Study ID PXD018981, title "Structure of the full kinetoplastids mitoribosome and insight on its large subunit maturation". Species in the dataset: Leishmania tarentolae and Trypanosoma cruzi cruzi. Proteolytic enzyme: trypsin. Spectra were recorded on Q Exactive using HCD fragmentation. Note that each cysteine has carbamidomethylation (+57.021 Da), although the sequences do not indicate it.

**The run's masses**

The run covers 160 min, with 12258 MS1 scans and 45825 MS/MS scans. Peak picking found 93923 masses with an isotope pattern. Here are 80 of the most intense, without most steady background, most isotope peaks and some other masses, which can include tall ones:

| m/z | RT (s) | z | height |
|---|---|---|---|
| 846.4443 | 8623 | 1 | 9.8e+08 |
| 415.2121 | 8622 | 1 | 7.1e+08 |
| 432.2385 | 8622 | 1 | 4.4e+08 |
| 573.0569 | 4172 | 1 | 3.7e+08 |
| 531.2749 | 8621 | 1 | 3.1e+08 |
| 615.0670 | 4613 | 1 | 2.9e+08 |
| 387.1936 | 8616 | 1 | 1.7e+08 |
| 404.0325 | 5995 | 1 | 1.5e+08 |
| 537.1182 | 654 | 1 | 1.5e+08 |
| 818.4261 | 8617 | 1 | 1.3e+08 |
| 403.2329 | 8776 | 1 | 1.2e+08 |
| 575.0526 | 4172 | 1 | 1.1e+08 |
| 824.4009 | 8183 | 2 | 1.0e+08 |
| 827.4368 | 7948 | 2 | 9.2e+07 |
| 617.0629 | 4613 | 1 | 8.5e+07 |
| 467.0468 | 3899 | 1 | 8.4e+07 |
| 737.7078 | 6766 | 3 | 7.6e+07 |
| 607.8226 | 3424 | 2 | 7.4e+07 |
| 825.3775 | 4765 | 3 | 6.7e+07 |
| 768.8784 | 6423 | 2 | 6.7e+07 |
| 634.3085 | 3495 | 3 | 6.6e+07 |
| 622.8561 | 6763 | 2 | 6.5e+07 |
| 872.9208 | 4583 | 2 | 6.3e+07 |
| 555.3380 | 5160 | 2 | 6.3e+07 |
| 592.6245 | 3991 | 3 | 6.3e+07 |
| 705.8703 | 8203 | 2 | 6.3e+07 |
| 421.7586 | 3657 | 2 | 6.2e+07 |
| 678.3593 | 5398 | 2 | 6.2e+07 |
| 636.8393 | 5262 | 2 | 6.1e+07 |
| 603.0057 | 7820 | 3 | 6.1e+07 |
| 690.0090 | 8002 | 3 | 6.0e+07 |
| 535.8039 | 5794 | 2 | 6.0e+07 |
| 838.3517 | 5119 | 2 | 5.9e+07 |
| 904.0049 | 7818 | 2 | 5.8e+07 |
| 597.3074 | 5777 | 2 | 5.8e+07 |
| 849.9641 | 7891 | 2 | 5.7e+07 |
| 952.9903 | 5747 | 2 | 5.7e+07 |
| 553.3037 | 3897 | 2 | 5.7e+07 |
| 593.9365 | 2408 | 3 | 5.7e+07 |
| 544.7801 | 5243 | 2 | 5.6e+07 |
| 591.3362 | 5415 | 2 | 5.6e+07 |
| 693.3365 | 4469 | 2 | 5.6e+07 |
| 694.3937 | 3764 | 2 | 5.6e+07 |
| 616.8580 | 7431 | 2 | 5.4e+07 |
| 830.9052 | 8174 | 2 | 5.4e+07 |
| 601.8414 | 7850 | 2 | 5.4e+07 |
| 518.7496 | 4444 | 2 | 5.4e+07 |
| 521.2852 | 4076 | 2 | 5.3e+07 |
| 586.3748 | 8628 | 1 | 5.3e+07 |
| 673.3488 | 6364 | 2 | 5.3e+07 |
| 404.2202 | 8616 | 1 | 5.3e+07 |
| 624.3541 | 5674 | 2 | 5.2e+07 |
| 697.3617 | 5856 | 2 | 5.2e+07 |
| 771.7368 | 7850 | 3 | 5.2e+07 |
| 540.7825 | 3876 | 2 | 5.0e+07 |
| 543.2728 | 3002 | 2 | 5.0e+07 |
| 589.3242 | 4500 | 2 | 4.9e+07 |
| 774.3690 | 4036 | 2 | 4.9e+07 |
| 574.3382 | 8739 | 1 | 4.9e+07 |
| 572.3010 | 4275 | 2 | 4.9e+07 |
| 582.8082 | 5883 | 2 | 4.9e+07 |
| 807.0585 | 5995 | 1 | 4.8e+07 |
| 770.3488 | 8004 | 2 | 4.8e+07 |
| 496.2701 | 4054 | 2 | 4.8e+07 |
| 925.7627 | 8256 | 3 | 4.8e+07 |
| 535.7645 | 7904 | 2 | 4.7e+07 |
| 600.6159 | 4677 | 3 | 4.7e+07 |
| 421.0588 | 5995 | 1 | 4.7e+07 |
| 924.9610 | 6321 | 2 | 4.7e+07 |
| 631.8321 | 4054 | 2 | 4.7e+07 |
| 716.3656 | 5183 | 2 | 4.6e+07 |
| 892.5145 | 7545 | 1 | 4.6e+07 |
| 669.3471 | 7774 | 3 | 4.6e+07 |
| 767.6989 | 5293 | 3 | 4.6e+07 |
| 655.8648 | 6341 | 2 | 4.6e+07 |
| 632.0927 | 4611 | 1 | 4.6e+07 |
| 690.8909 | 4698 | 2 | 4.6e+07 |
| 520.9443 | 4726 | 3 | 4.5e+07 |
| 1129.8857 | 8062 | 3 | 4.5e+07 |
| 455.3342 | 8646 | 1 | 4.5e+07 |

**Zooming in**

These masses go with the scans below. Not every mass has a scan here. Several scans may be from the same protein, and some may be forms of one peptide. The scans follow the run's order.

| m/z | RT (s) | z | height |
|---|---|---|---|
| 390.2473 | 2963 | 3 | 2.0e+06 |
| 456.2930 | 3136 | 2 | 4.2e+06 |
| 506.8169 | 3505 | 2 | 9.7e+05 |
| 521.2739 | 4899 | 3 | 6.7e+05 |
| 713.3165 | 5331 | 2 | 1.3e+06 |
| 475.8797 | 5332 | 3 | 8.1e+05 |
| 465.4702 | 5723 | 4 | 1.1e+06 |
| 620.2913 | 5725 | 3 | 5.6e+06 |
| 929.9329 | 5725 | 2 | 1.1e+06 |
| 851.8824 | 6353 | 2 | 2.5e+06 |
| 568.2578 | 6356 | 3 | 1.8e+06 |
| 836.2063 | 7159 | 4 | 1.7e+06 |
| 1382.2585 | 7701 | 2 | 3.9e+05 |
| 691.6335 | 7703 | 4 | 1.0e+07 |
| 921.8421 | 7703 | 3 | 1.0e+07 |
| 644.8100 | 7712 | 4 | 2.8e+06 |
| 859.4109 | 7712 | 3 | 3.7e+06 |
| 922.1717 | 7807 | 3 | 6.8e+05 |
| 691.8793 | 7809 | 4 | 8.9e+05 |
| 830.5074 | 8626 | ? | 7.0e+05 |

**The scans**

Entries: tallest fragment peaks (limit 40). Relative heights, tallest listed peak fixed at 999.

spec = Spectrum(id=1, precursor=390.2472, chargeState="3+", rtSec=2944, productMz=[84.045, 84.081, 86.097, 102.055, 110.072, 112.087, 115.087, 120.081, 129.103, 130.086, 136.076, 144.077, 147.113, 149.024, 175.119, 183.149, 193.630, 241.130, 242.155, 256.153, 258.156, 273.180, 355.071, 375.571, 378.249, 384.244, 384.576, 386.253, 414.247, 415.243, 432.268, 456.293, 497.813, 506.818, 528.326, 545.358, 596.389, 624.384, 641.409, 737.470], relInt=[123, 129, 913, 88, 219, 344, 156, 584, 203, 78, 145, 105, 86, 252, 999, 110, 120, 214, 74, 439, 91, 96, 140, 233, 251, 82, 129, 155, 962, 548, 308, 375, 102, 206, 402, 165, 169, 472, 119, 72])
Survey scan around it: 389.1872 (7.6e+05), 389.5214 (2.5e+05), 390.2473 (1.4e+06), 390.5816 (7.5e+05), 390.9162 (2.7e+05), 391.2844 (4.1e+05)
Call: TRGVPLLTRR
Confidence: very strong, 99%
Also possible: none
From: Small ribosomal subunit protein mS41 (LtaPh_3306500, A0A640KQY2)
Peak assignments:
175.119: y(1)
414.247: b(4)
86.097: imm. L/I
415.243: y(3)-NH3
624.384: b(6)
256.153: b(5)^2
528.326: y(4)-NH3
456.293: y(8)^2
112.087: imm. R-NH3
432.268: y(3)
378.249: y(6)^2
241.130: b(2)-NH3
596.389: a(6)
545.358: y(4)
386.253: a(4)
384.576: parent-NH3^3
641.409: y(5)-NH3
497.813: b(9)^2
273.180: y(4)^2
258.156: b(2)
384.244: parent-H2O^3
737.470: b(7)

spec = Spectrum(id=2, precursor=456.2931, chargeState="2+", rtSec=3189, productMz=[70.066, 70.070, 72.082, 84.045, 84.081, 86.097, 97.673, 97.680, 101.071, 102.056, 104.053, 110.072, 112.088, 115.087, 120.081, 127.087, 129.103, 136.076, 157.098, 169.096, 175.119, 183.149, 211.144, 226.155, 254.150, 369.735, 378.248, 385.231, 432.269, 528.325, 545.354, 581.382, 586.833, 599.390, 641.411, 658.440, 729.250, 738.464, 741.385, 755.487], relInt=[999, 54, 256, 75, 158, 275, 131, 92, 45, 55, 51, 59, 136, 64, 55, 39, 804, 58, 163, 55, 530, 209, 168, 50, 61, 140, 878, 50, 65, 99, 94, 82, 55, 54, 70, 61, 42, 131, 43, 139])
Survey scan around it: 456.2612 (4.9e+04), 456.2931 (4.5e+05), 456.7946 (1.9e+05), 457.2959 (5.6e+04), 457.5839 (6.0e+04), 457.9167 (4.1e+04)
Relative to scan 1, this peptide measures about 257.15 Da lighter. Shared peaks include scan 1's y(1), y(3), y(4) and y(6)^2. Moved by the same mass: scan 1's b(4) to 157.098 (b(2) here).
Call: GVPLLTRR
Confidence: very strong, 99%
Also possible: none
From: Small ribosomal subunit protein mS41 (LtaPh_3306500, A0A640KQY2)
Peak assignments:
70.066: imm. P
378.248: y(6)^2
129.103: a(2)
175.119: y(1)
86.097: imm. L/I
72.082: imm. V
183.149: int PL-CO
211.144: int PL
157.098: b(2)
369.735: y(6)-NH3^2
755.487: y(6)
112.088: imm. R-NH3
738.464: y(6)-NH3
528.325: y(4)-NH3
545.354: y(4)
581.382: int PLLTR
641.411: y(5)-NH3
432.269: y(3)
658.440: y(5)
254.150: b(3)
226.155: a(3)

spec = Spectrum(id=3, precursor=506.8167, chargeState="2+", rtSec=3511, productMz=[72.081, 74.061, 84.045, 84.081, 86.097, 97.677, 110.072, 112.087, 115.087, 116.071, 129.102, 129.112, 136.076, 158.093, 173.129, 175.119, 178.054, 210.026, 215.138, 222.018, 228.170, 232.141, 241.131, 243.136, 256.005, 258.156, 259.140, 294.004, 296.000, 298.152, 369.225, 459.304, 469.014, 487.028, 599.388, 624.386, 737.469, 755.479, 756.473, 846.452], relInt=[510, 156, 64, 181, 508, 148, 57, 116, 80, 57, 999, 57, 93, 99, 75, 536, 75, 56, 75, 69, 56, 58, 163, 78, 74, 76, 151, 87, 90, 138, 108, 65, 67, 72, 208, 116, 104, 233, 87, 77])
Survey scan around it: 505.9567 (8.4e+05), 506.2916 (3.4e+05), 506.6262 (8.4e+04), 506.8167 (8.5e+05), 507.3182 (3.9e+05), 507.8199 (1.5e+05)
Against scan 1, the neutral mass is about 156.10 Da lighter. Recurring here: that scan's b(2), b(6), b(7) and y(1).
Call: TRGVPLLTR
Confidence: very strong, 99%
Also possible: none
From: Small ribosomal subunit protein mS41 (LtaPh_3306500, A0A640KQY2)
Peak assignments:
175.119: y(1)
72.081: imm. V
86.097: imm. L/I
755.479: y(7)
599.388: y(5)
241.131: b(2)-NH3
74.061: a(1)
259.140: y(2)-NH3
298.152: b(3)-NH3
624.386: b(6)
112.087: imm. R-NH3
737.469: b(7)
158.093: y(1)-NH3
258.156: b(2)
215.138: int LT
129.112: imm. R

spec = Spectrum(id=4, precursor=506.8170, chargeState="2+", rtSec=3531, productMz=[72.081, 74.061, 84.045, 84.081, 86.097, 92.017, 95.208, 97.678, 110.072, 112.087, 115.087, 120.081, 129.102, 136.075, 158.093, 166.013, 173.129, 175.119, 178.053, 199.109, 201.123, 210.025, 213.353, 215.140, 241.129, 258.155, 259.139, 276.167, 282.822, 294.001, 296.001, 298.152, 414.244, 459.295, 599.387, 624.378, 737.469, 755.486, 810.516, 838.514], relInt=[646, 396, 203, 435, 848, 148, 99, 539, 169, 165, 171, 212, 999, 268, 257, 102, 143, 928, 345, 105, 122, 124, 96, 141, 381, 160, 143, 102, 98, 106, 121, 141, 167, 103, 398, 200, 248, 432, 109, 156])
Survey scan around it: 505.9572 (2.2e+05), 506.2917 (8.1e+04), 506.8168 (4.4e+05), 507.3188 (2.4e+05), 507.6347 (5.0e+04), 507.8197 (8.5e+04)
Same precursor as scan 3 and at about the same time. Shared peaks include that scan's b(2), b(6), b(7), y(1), y(5) and y(7).
Call: TRGVPLLTR
Confidence: very strong, 99%
Also possible: none
From: Small ribosomal subunit protein mS41 (LtaPh_3306500, A0A640KQY2)
Peak assignments:
175.119: y(1)
86.097: imm. L/I
72.081: imm. V
755.486: y(7)
599.387: y(5)
74.061: a(1)
241.129: b(2)-NH3
158.093: y(1)-NH3
737.469: b(7)
624.378: b(6)
414.244: b(4)
112.087: imm. R-NH3
258.155: b(2)
838.514: b(8)
259.139: y(2)-NH3
298.152: b(3)-NH3
215.140: int LT
810.516: a(8)
276.167: y(2)

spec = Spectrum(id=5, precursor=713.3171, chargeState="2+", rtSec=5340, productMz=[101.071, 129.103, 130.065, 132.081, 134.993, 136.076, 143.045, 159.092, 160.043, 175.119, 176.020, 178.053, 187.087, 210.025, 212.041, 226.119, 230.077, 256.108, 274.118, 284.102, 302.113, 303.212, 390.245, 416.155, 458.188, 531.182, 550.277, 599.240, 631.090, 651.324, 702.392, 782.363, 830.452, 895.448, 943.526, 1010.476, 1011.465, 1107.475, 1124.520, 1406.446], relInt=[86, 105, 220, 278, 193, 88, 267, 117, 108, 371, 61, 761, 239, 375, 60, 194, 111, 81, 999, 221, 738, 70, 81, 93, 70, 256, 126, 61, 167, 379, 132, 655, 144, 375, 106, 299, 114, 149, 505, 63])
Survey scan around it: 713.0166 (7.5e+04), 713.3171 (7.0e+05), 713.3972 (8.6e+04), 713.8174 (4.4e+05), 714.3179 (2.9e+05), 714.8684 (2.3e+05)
Call: DWNDLMTCSKR
Confidence: very strong, 99%
Also possible: none
From: Small ribosomal subunit protein mS41 (LtaPh_3306500, A0A640KQY2)
Peak assignments:
274.118: a(2)
302.113: b(2)
782.363: y(6)
1124.520: y(9)
651.324: y(5)
895.448: y(7)
175.119: y(1)
1010.476: y(8)
531.182: b(4)
284.102: b(2)-H2O
550.277: y(4)
159.092: imm. W
230.077: int ND
416.155: b(3)
390.245: y(3)
303.212: y(2)

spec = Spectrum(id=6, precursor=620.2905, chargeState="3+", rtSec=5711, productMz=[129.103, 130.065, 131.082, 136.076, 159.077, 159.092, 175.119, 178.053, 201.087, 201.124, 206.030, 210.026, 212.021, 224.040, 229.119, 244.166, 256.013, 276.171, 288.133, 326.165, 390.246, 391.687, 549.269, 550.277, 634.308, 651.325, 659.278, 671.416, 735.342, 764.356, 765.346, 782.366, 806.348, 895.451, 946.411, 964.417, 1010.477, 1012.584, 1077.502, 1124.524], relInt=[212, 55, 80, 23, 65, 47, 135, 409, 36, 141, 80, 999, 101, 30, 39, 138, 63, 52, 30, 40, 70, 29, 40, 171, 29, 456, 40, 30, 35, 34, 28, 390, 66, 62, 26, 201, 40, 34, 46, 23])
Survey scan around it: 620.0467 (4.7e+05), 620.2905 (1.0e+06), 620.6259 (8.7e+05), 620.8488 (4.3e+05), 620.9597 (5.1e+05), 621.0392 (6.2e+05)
Against scan 5, the neutral mass is about 433.23 Da heavier. The peaks in common include that scan's y(1), y(3), y(4), y(5), y(6), y(7), y(8) and y(9). Shifted by that mass: that scan's b(2) to 735.342 (b(6) here), b(4) to 964.417 (b(8) here).
Call: GTFKDWNDLMTCSKR
Confidence: very strong, 99%
Also possible: none
From: Small ribosomal subunit protein mS41 (LtaPh_3306500, A0A640KQY2)
Peak assignments:
651.325: y(5)
782.366: y(6)
964.417: b(8)
550.277: y(4)
201.124: int DL-CO
175.119: y(1)
131.082: a(2)
390.246: y(3)
159.077: b(2)
895.451: y(7)
276.171: int FK
159.092: imm. W
1077.502: b(9)
1010.477: y(8)
326.165: y(5)^2
549.269: b(5)
229.119: int DL
735.342: b(6)
764.356: y(6)-H2O
288.133: b(3)-H2O
391.687: y(6)^2
765.346: y(6)-NH3
946.411: b(8)-H2O
1124.524: y(9)

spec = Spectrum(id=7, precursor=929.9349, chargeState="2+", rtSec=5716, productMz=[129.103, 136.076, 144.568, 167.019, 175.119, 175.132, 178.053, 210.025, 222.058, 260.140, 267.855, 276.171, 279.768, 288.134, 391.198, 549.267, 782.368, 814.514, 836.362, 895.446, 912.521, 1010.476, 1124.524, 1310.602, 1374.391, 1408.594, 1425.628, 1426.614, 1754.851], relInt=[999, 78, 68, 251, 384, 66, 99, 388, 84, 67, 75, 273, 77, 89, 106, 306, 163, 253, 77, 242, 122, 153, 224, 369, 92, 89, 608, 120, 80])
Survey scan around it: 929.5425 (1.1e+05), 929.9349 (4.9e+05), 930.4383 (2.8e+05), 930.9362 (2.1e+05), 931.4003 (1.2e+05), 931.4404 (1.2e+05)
The same neutral mass as scan 6, in a different charge state and at about the same time. The peaks in common include that scan's b(5), y(1), y(6), y(7), y(8) and y(9).
Call: GTFKDWNDLMTCSKR
Confidence: very strong, 99%
Also possible: none
From: Small ribosomal subunit protein mS41 (LtaPh_3306500, A0A640KQY2)
Peak assignments:
1425.628: y(11)
175.119: y(1)
1310.602: y(10)
549.267: b(5)
276.171: int FK
895.446: y(7)
1124.524: y(9)
782.368: y(6)
1010.476: y(8)
391.198: int FKD
288.134: b(3)-H2O
1408.594: y(11)-NH3

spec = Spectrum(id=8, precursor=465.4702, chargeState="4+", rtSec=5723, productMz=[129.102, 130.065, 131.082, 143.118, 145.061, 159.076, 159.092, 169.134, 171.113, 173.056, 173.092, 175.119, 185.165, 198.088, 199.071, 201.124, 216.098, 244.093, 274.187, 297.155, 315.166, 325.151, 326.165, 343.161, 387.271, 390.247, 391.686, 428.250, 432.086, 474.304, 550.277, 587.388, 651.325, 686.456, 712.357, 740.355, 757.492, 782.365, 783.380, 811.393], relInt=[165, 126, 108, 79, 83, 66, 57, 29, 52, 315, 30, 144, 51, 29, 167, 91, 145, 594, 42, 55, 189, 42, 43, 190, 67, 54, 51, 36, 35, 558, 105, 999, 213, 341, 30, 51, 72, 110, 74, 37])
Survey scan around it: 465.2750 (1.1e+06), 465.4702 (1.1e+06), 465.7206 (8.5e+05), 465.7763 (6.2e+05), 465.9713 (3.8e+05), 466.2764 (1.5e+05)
The same neutral mass as scan 6, at another charge and at about the same time. The peaks in common include that scan's b(2), y(1), y(3), y(4), y(5), y(5)^2, y(6) and y(6)^2.
Call: GTFKDWNDLMTCSKR
Confidence: strong, 90%
Also possible: none
From: Small ribosomal subunit protein mS41 (LtaPh_3306500, A0A640KQY2)
Peak assignments:
651.325: y(5)
175.119: y(1)
782.365: y(6)
131.082: a(2)
550.277: y(4)
159.076: b(2)
159.092: imm. W
390.247: y(3)
391.686: y(6)^2
326.165: y(5)^2

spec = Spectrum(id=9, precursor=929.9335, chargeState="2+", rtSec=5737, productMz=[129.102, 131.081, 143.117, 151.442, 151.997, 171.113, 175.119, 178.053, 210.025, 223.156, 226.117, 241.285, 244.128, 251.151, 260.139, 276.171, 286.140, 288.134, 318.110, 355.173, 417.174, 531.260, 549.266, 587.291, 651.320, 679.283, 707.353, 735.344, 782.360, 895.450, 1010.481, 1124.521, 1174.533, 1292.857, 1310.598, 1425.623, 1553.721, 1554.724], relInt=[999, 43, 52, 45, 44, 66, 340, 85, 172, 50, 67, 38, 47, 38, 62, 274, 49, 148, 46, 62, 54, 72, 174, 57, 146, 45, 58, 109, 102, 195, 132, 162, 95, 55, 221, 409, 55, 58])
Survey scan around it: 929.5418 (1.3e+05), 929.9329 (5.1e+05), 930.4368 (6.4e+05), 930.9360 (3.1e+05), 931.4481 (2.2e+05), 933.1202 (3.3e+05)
Same neutral mass as scan 8, in a different charge state and at about the same time. The peaks in common include scan 8's y(1), y(5) and y(6).
Call: GTFKDWNDLMTCSKR
Confidence: very strong, 99%
Also possible: none
From: Small ribosomal subunit protein mS41 (LtaPh_3306500, A0A640KQY2)
Peak assignments:
1425.623: y(11)
175.119: y(1)
276.171: int FK
1310.598: y(10)
895.450: y(7)
549.266: b(5)
1124.521: y(9)
288.134: b(3)-H2O
651.320: y(5)
1010.481: y(8)
735.344: b(6)
782.360: y(6)
531.260: b(5)-H2O
707.353: a(6)
1554.724: y(12) M+1
1553.721: y(12)
244.128: int KD
131.081: a(2)

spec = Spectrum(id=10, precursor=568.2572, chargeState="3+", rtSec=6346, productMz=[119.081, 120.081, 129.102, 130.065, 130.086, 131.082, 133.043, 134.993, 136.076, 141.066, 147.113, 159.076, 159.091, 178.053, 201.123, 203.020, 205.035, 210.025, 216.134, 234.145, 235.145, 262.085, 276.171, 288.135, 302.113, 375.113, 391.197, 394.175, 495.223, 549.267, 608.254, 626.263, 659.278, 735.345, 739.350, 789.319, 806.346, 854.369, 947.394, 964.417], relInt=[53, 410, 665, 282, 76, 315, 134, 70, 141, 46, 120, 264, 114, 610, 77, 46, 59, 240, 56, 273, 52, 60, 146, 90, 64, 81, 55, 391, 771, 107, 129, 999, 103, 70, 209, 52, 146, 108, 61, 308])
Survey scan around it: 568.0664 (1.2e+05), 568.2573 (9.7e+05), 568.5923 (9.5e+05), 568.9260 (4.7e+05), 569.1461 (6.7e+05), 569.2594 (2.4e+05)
Against scan 6, this peptide measures about 156.10 Da lighter. The peaks in common include that scan's b(2), b(5), b(6) and b(8). Moved by the same mass: that scan's y(3) to 234.145 (y(2) here), y(4) to 394.175 (y(3) here), y(5) to 495.223 (y(4) here), y(6) to 626.263 (y(5) here), y(7) to 739.350 (y(6) here).
Call: GTFKDWNDLMTCSK
Confidence: very strong, 99%
Also possible: none
From: Small ribosomal subunit protein mS41 (LtaPh_3306500, A0A640KQY2)
Peak assignments:
626.263: y(5)
495.223: y(4)
129.102: y(1)-H2O
120.081: imm. F
394.175: y(3)
131.082: a(2)
964.417: b(8)
234.145: y(2)
159.076: b(2)
739.350: y(6)
276.171: int FK
133.043: imm. C(cam)
608.254: y(5)-H2O
147.113: y(1)
159.091: imm. W
854.369: y(7)
549.267: b(5)
288.135: b(3)-H2O
130.086: y(1)-NH3
735.345: b(6)
302.113: int DW
947.394: b(8)-NH3
262.085: int TC
216.134: y(2)-H2O
391.197: int FKD
141.066: b(2)-H2O

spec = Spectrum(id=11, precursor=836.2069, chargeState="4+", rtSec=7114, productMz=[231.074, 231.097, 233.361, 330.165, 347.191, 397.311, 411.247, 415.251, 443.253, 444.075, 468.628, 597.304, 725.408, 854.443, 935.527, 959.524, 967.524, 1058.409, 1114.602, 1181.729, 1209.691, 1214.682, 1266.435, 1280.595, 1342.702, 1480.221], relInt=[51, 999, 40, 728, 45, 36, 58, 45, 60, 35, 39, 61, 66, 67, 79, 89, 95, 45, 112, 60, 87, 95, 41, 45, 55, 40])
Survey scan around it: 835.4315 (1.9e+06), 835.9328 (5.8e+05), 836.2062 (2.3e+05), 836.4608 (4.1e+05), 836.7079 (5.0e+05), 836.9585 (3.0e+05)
Call: TEVLPVVIRPPTSYVPNHEVFLEKADVHR
Confidence: strong, 90%
Also possible: none
From: Small ribosomal subunit protein mS41 (LtaPh_3306500, A0A640KQY2)
Peak assignments:
231.097: b(2)
330.165: b(3)
1114.602: y(9)
967.524: y(8)
854.443: y(7)
725.408: y(6)
597.304: y(5)
443.253: b(4)
411.247: y(3)
1342.702: y(11)

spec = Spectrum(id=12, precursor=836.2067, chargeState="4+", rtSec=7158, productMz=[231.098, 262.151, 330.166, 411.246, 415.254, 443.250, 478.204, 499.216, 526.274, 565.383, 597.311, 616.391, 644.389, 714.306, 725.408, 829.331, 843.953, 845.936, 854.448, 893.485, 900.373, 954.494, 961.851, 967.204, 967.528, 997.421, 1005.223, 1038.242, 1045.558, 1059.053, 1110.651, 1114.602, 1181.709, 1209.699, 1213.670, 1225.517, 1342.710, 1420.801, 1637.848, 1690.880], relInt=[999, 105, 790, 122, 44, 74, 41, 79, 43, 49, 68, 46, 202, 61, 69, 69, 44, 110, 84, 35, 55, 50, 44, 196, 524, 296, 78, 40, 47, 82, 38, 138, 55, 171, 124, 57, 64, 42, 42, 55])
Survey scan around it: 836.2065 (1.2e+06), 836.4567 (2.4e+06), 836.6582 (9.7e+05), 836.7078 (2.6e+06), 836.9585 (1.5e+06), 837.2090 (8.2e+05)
Same precursor as scan 11. Shared peaks include that scan's b(4), y(3), y(5), y(6), y(7), y(8), y(9) and y(11).
Call: TEVLPVVIRPPTSYVPNHEVFLEKADVHR
Confidence: strong, 90%
Also possible: none
From: Small ribosomal subunit protein mS41 (LtaPh_3306500, A0A640KQY2)
Peak assignments:
231.098: b(2)
330.166: b(3)
967.528: y(8)
1114.602: y(9)
1213.670: y(10)
411.246: y(3)
845.936: y(14)^2
854.448: y(7)
443.250: b(4)
725.408: y(6)
597.311: y(5)
1342.710: y(11)
1690.880: y(14)
565.383: int PVVIR
415.254: a(4)
526.274: y(4)
478.204: int PNHE
Probable co-eluting peptide: IRQFVPPGGGASVSFHPDGPLPMPADSYSDSR/4 at m/z 836.16, with y(2) 262.151, b(5) 644.389, y(6) 714.306, y(7) 829.331, y(8) 900.373, y(9) 997.421, y(11) 1225.517, b(16) 1637.848

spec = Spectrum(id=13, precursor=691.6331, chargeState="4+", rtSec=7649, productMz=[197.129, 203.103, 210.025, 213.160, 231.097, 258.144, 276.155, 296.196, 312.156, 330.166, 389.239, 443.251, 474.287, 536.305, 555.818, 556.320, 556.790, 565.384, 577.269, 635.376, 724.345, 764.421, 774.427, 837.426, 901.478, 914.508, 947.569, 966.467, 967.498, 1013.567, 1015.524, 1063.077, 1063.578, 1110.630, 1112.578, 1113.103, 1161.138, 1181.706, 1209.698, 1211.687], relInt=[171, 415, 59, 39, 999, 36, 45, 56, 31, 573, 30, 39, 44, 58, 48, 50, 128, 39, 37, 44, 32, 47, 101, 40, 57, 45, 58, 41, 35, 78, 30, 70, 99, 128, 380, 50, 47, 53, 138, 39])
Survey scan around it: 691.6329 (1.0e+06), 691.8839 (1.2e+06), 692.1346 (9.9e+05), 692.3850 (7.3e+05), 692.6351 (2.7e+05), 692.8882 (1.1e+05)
Relative to scan 12, this peptide measures about 578.29 Da lighter. Shared peaks include that scan's b(2), b(3) and b(4). Shifted by that mass: that scan's y(7) to 276.155 (y(2) here), y(8) to 389.239 (y(3) here), y(9) to 536.305 (y(4) here), y(10) to 635.376 (y(5) here), y(11) to 764.421 (y(6) here).
Call: TEVLPVVIRPPTSYVPNHEVFLEK
Confidence: very strong, 99%
Also possible: none
From: Small ribosomal subunit protein mS41 (LtaPh_3306500, A0A640KQY2)
Peak assignments:
231.097: b(2)
330.166: b(3)
203.103: a(2)
1112.578: y(9)
197.129: int PV
556.790: y(9)^2
774.427: y(20)^3
1063.578: y(18)^2 M+1
1063.077: y(18)^2
536.305: y(4)
901.478: y(7)
296.196: int PVV
764.421: y(6)
1161.138: y(20)^2
276.155: y(2)
635.376: y(5)
443.251: b(4)
565.384: int PVVIR
213.160: int VL
577.269: int PNHEV
258.144: y(2)-H2O
724.345: int PNHEVF
312.156: b(3)-H2O
1015.524: y(8)
389.239: y(3)

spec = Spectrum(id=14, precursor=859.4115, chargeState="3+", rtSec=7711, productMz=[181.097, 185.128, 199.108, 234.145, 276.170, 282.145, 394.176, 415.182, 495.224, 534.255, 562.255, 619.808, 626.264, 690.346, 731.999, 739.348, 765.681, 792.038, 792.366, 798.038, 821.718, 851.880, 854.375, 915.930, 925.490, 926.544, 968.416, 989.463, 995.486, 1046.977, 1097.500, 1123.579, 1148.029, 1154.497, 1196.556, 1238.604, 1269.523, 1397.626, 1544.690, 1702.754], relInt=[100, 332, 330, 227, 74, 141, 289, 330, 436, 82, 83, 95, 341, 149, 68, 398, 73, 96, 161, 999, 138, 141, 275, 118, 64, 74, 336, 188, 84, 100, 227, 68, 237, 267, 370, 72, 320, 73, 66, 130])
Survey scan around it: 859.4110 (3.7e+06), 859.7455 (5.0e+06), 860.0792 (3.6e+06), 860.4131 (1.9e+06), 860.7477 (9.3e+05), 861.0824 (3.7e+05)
Compared with scan 10, the neutral mass is about 873.46 Da heavier. The peaks in common include scan 10's y(2), y(3), y(4), y(5), y(6) and y(7).
Call: LAPTTDFKGTFKDWNDLMTCSK
Confidence: very strong, 99%
Also possible: none
From: Small ribosomal subunit protein mS41 (LtaPh_3306500, A0A640KQY2)
Peak assignments:
798.038: y(20)^3
495.224: y(4)
739.348: y(6)
1196.556: y(20)^2
626.264: y(5)
968.416: y(8)
185.128: b(2)
199.108: int PT
415.182: int PTTD
1269.523: y(10)
394.176: y(3)
854.375: y(7)
1154.497: y(9)
1148.029: y(19)^2
234.145: y(2)
1097.500: y(18)^2
989.463: y(16)^2
690.346: int PTTDFK
851.880: y(14)^2
821.718: y(21)^3
1702.754: y(14)
915.930: y(15)^2
1046.977: y(17)^2
181.097: int PT-H2O
562.255: int PTTDF
276.170: int FK
1397.626: y(11)
765.681: y(19)^3
1544.690: y(12)

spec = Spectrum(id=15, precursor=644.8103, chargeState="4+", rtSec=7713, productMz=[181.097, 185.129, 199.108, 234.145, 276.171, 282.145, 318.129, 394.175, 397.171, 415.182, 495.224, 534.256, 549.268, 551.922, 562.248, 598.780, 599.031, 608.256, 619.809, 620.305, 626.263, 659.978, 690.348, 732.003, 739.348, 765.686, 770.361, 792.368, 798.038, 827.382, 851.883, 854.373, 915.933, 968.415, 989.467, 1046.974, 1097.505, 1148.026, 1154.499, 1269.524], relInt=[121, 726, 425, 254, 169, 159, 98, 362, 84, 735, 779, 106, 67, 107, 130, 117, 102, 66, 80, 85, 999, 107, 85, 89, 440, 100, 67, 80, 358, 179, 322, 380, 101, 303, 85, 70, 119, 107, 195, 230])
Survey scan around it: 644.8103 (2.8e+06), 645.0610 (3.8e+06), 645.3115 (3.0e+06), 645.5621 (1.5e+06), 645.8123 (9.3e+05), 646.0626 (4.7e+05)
Same neutral mass as scan 14, in a different charge state and at about the same time. Shared peaks include that scan's y(14)^2, y(15)^2, y(16)^2, y(17)^2, y(18)^2, y(19)^2, y(19)^3 and y(20)^3.
Call: LAPTTDFKGTFKDWNDLMTCSK
Confidence: very strong, 99%
Also possible: none
From: Small ribosomal subunit protein mS41 (LtaPh_3306500, A0A640KQY2)
Peak assignments:
626.263: y(5)
495.224: y(4)
415.182: int PTTD
185.129: b(2)
739.348: y(6)
199.108: int PT
854.373: y(7)
394.175: y(3)
798.038: y(20)^3
851.883: y(14)^2
968.415: y(8)
234.145: y(2)
1269.524: y(10)
1154.499: y(9)
276.171: int FK
562.248: int PTTDF
181.097: int PT-H2O
1097.505: y(18)^2
598.780: y(20)^4
1148.026: y(19)^2
659.978: y(16)^3
599.031: y(20)^4 M+1
915.933: y(15)^2
765.686: y(19)^3
318.129: int TTD
732.003: y(18)^3
989.467: y(16)^2
690.348: int PTTDFK
1046.974: y(17)^2
608.256: y(5)-H2O

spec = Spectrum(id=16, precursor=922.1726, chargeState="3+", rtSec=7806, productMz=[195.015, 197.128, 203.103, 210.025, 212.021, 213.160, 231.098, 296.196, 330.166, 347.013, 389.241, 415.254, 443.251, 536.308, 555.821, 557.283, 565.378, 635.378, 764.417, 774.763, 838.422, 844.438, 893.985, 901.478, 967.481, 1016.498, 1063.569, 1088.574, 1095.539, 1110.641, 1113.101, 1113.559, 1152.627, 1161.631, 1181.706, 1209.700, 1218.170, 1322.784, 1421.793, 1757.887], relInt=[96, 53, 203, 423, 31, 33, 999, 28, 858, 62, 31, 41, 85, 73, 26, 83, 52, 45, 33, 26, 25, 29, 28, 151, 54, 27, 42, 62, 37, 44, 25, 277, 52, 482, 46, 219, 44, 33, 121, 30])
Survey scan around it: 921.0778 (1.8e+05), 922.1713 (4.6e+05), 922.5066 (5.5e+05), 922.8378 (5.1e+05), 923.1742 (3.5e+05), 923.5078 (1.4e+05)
Against scan 13, this peptide measures about 0.99 Da heavier. Recurring here: scan 13's b(2), b(3), b(4), y(3), y(4), y(5), y(6) and y(7). Moved by the same mass, divided by the ion's charge: that scan's y(8) to 1016.498, y(9) to 1113.559, y(9)^2 to 557.283, y(18)^2 to 1063.569, y(20)^2 to 1161.631.
Call: TEVLPVVIRPPTSYVPN[+0.9840]HEVFLEK
Confidence: very strong, 99%
Also possible: none
From: Small ribosomal subunit protein mS41 (LtaPh_3306500, A0A640KQY2)
Peak assignments:
231.098: b(2)
330.166: b(3)
1161.631: y(20)^2
1113.559: y(9)
203.103: a(2)
901.478: y(7)
443.251: b(4)
557.283: y(9)^2
536.308: y(4)
197.128: int PV
1152.627: y(20)-H2O^2
635.378: y(5)
1218.170: y(21)^2
1063.569: y(18)^2
415.254: a(4)
1095.539: y(9)-H2O
213.160: int VL
764.417: y(6)
389.241: y(3)
1757.887: y(15)
296.196: int PVV
1016.498: y(8)
1113.101: y(19)^2

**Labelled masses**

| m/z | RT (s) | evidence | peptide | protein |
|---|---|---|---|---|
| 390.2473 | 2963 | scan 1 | TRGVPLLTRR | Small ribosomal subunit protein mS41 (A0A640KQY2) |
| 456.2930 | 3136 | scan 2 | GVPLLTRR | Small ribosomal subunit protein mS41 (A0A640KQY2) |
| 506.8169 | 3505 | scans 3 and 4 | TRGVPLLTR | Small ribosomal subunit protein mS41 (A0A640KQY2) |
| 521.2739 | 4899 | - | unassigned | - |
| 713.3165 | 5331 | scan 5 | DWNDLMTCSKR | Small ribosomal subunit protein mS41 (A0A640KQY2) |
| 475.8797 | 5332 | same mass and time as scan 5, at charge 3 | DWNDLMTCSKR | Small ribosomal subunit protein mS41 (A0A640KQY2) |
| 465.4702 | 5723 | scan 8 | GTFKDWNDLMTCSKR | Small ribosomal subunit protein mS41 (A0A640KQY2) |
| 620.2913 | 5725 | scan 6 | GTFKDWNDLMTCSKR | Small ribosomal subunit protein mS41 (A0A640KQY2) |
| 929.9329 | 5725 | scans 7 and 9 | GTFKDWNDLMTCSKR | Small ribosomal subunit protein mS41 (A0A640KQY2) |
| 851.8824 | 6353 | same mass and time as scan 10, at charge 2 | GTFKDWNDLMTCSK | Small ribosomal subunit protein mS41 (A0A640KQY2) |
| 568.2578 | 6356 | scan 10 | GTFKDWNDLMTCSK | Small ribosomal subunit protein mS41 (A0A640KQY2) |
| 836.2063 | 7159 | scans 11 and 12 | TEVLPVVIRPPTSYVPNHEVFLEKADVHR | Small ribosomal subunit protein mS41 (A0A640KQY2) |
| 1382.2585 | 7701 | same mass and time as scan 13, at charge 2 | TEVLPVVIRPPTSYVPNHEVFLEK | Small ribosomal subunit protein mS41 (A0A640KQY2) |
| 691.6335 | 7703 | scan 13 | TEVLPVVIRPPTSYVPNHEVFLEK | Small ribosomal subunit protein mS41 (A0A640KQY2) |
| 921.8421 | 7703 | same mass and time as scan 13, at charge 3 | TEVLPVVIRPPTSYVPNHEVFLEK | Small ribosomal subunit protein mS41 (A0A640KQY2) |
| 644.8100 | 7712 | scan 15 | LAPTTDFKGTFKDWNDLMTCSK | Small ribosomal subunit protein mS41 (A0A640KQY2) |
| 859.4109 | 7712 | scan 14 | LAPTTDFKGTFKDWNDLMTCSK | Small ribosomal subunit protein mS41 (A0A640KQY2) |
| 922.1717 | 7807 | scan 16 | TEVLPVVIRPPTSYVPN[+0.9840]HEVFLEK | Small ribosomal subunit protein mS41 (A0A640KQY2) |
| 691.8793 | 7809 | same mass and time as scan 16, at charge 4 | TEVLPVVIRPPTSYVPN[+0.9840]HEVFLEK | Small ribosomal subunit protein mS41 (A0A640KQY2) |
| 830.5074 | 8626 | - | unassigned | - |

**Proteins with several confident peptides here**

- Scans 1, 2, 3, 4, 5, 6, 7, 8, 9, 10, 11, 12, 13, 14, 15 and 16: 9 peptides of Small ribosomal subunit protein mS41 (LtaPh_3306500, A0A640KQY2). These scans cover residues 38-89 and 93-102 of its 190 residues.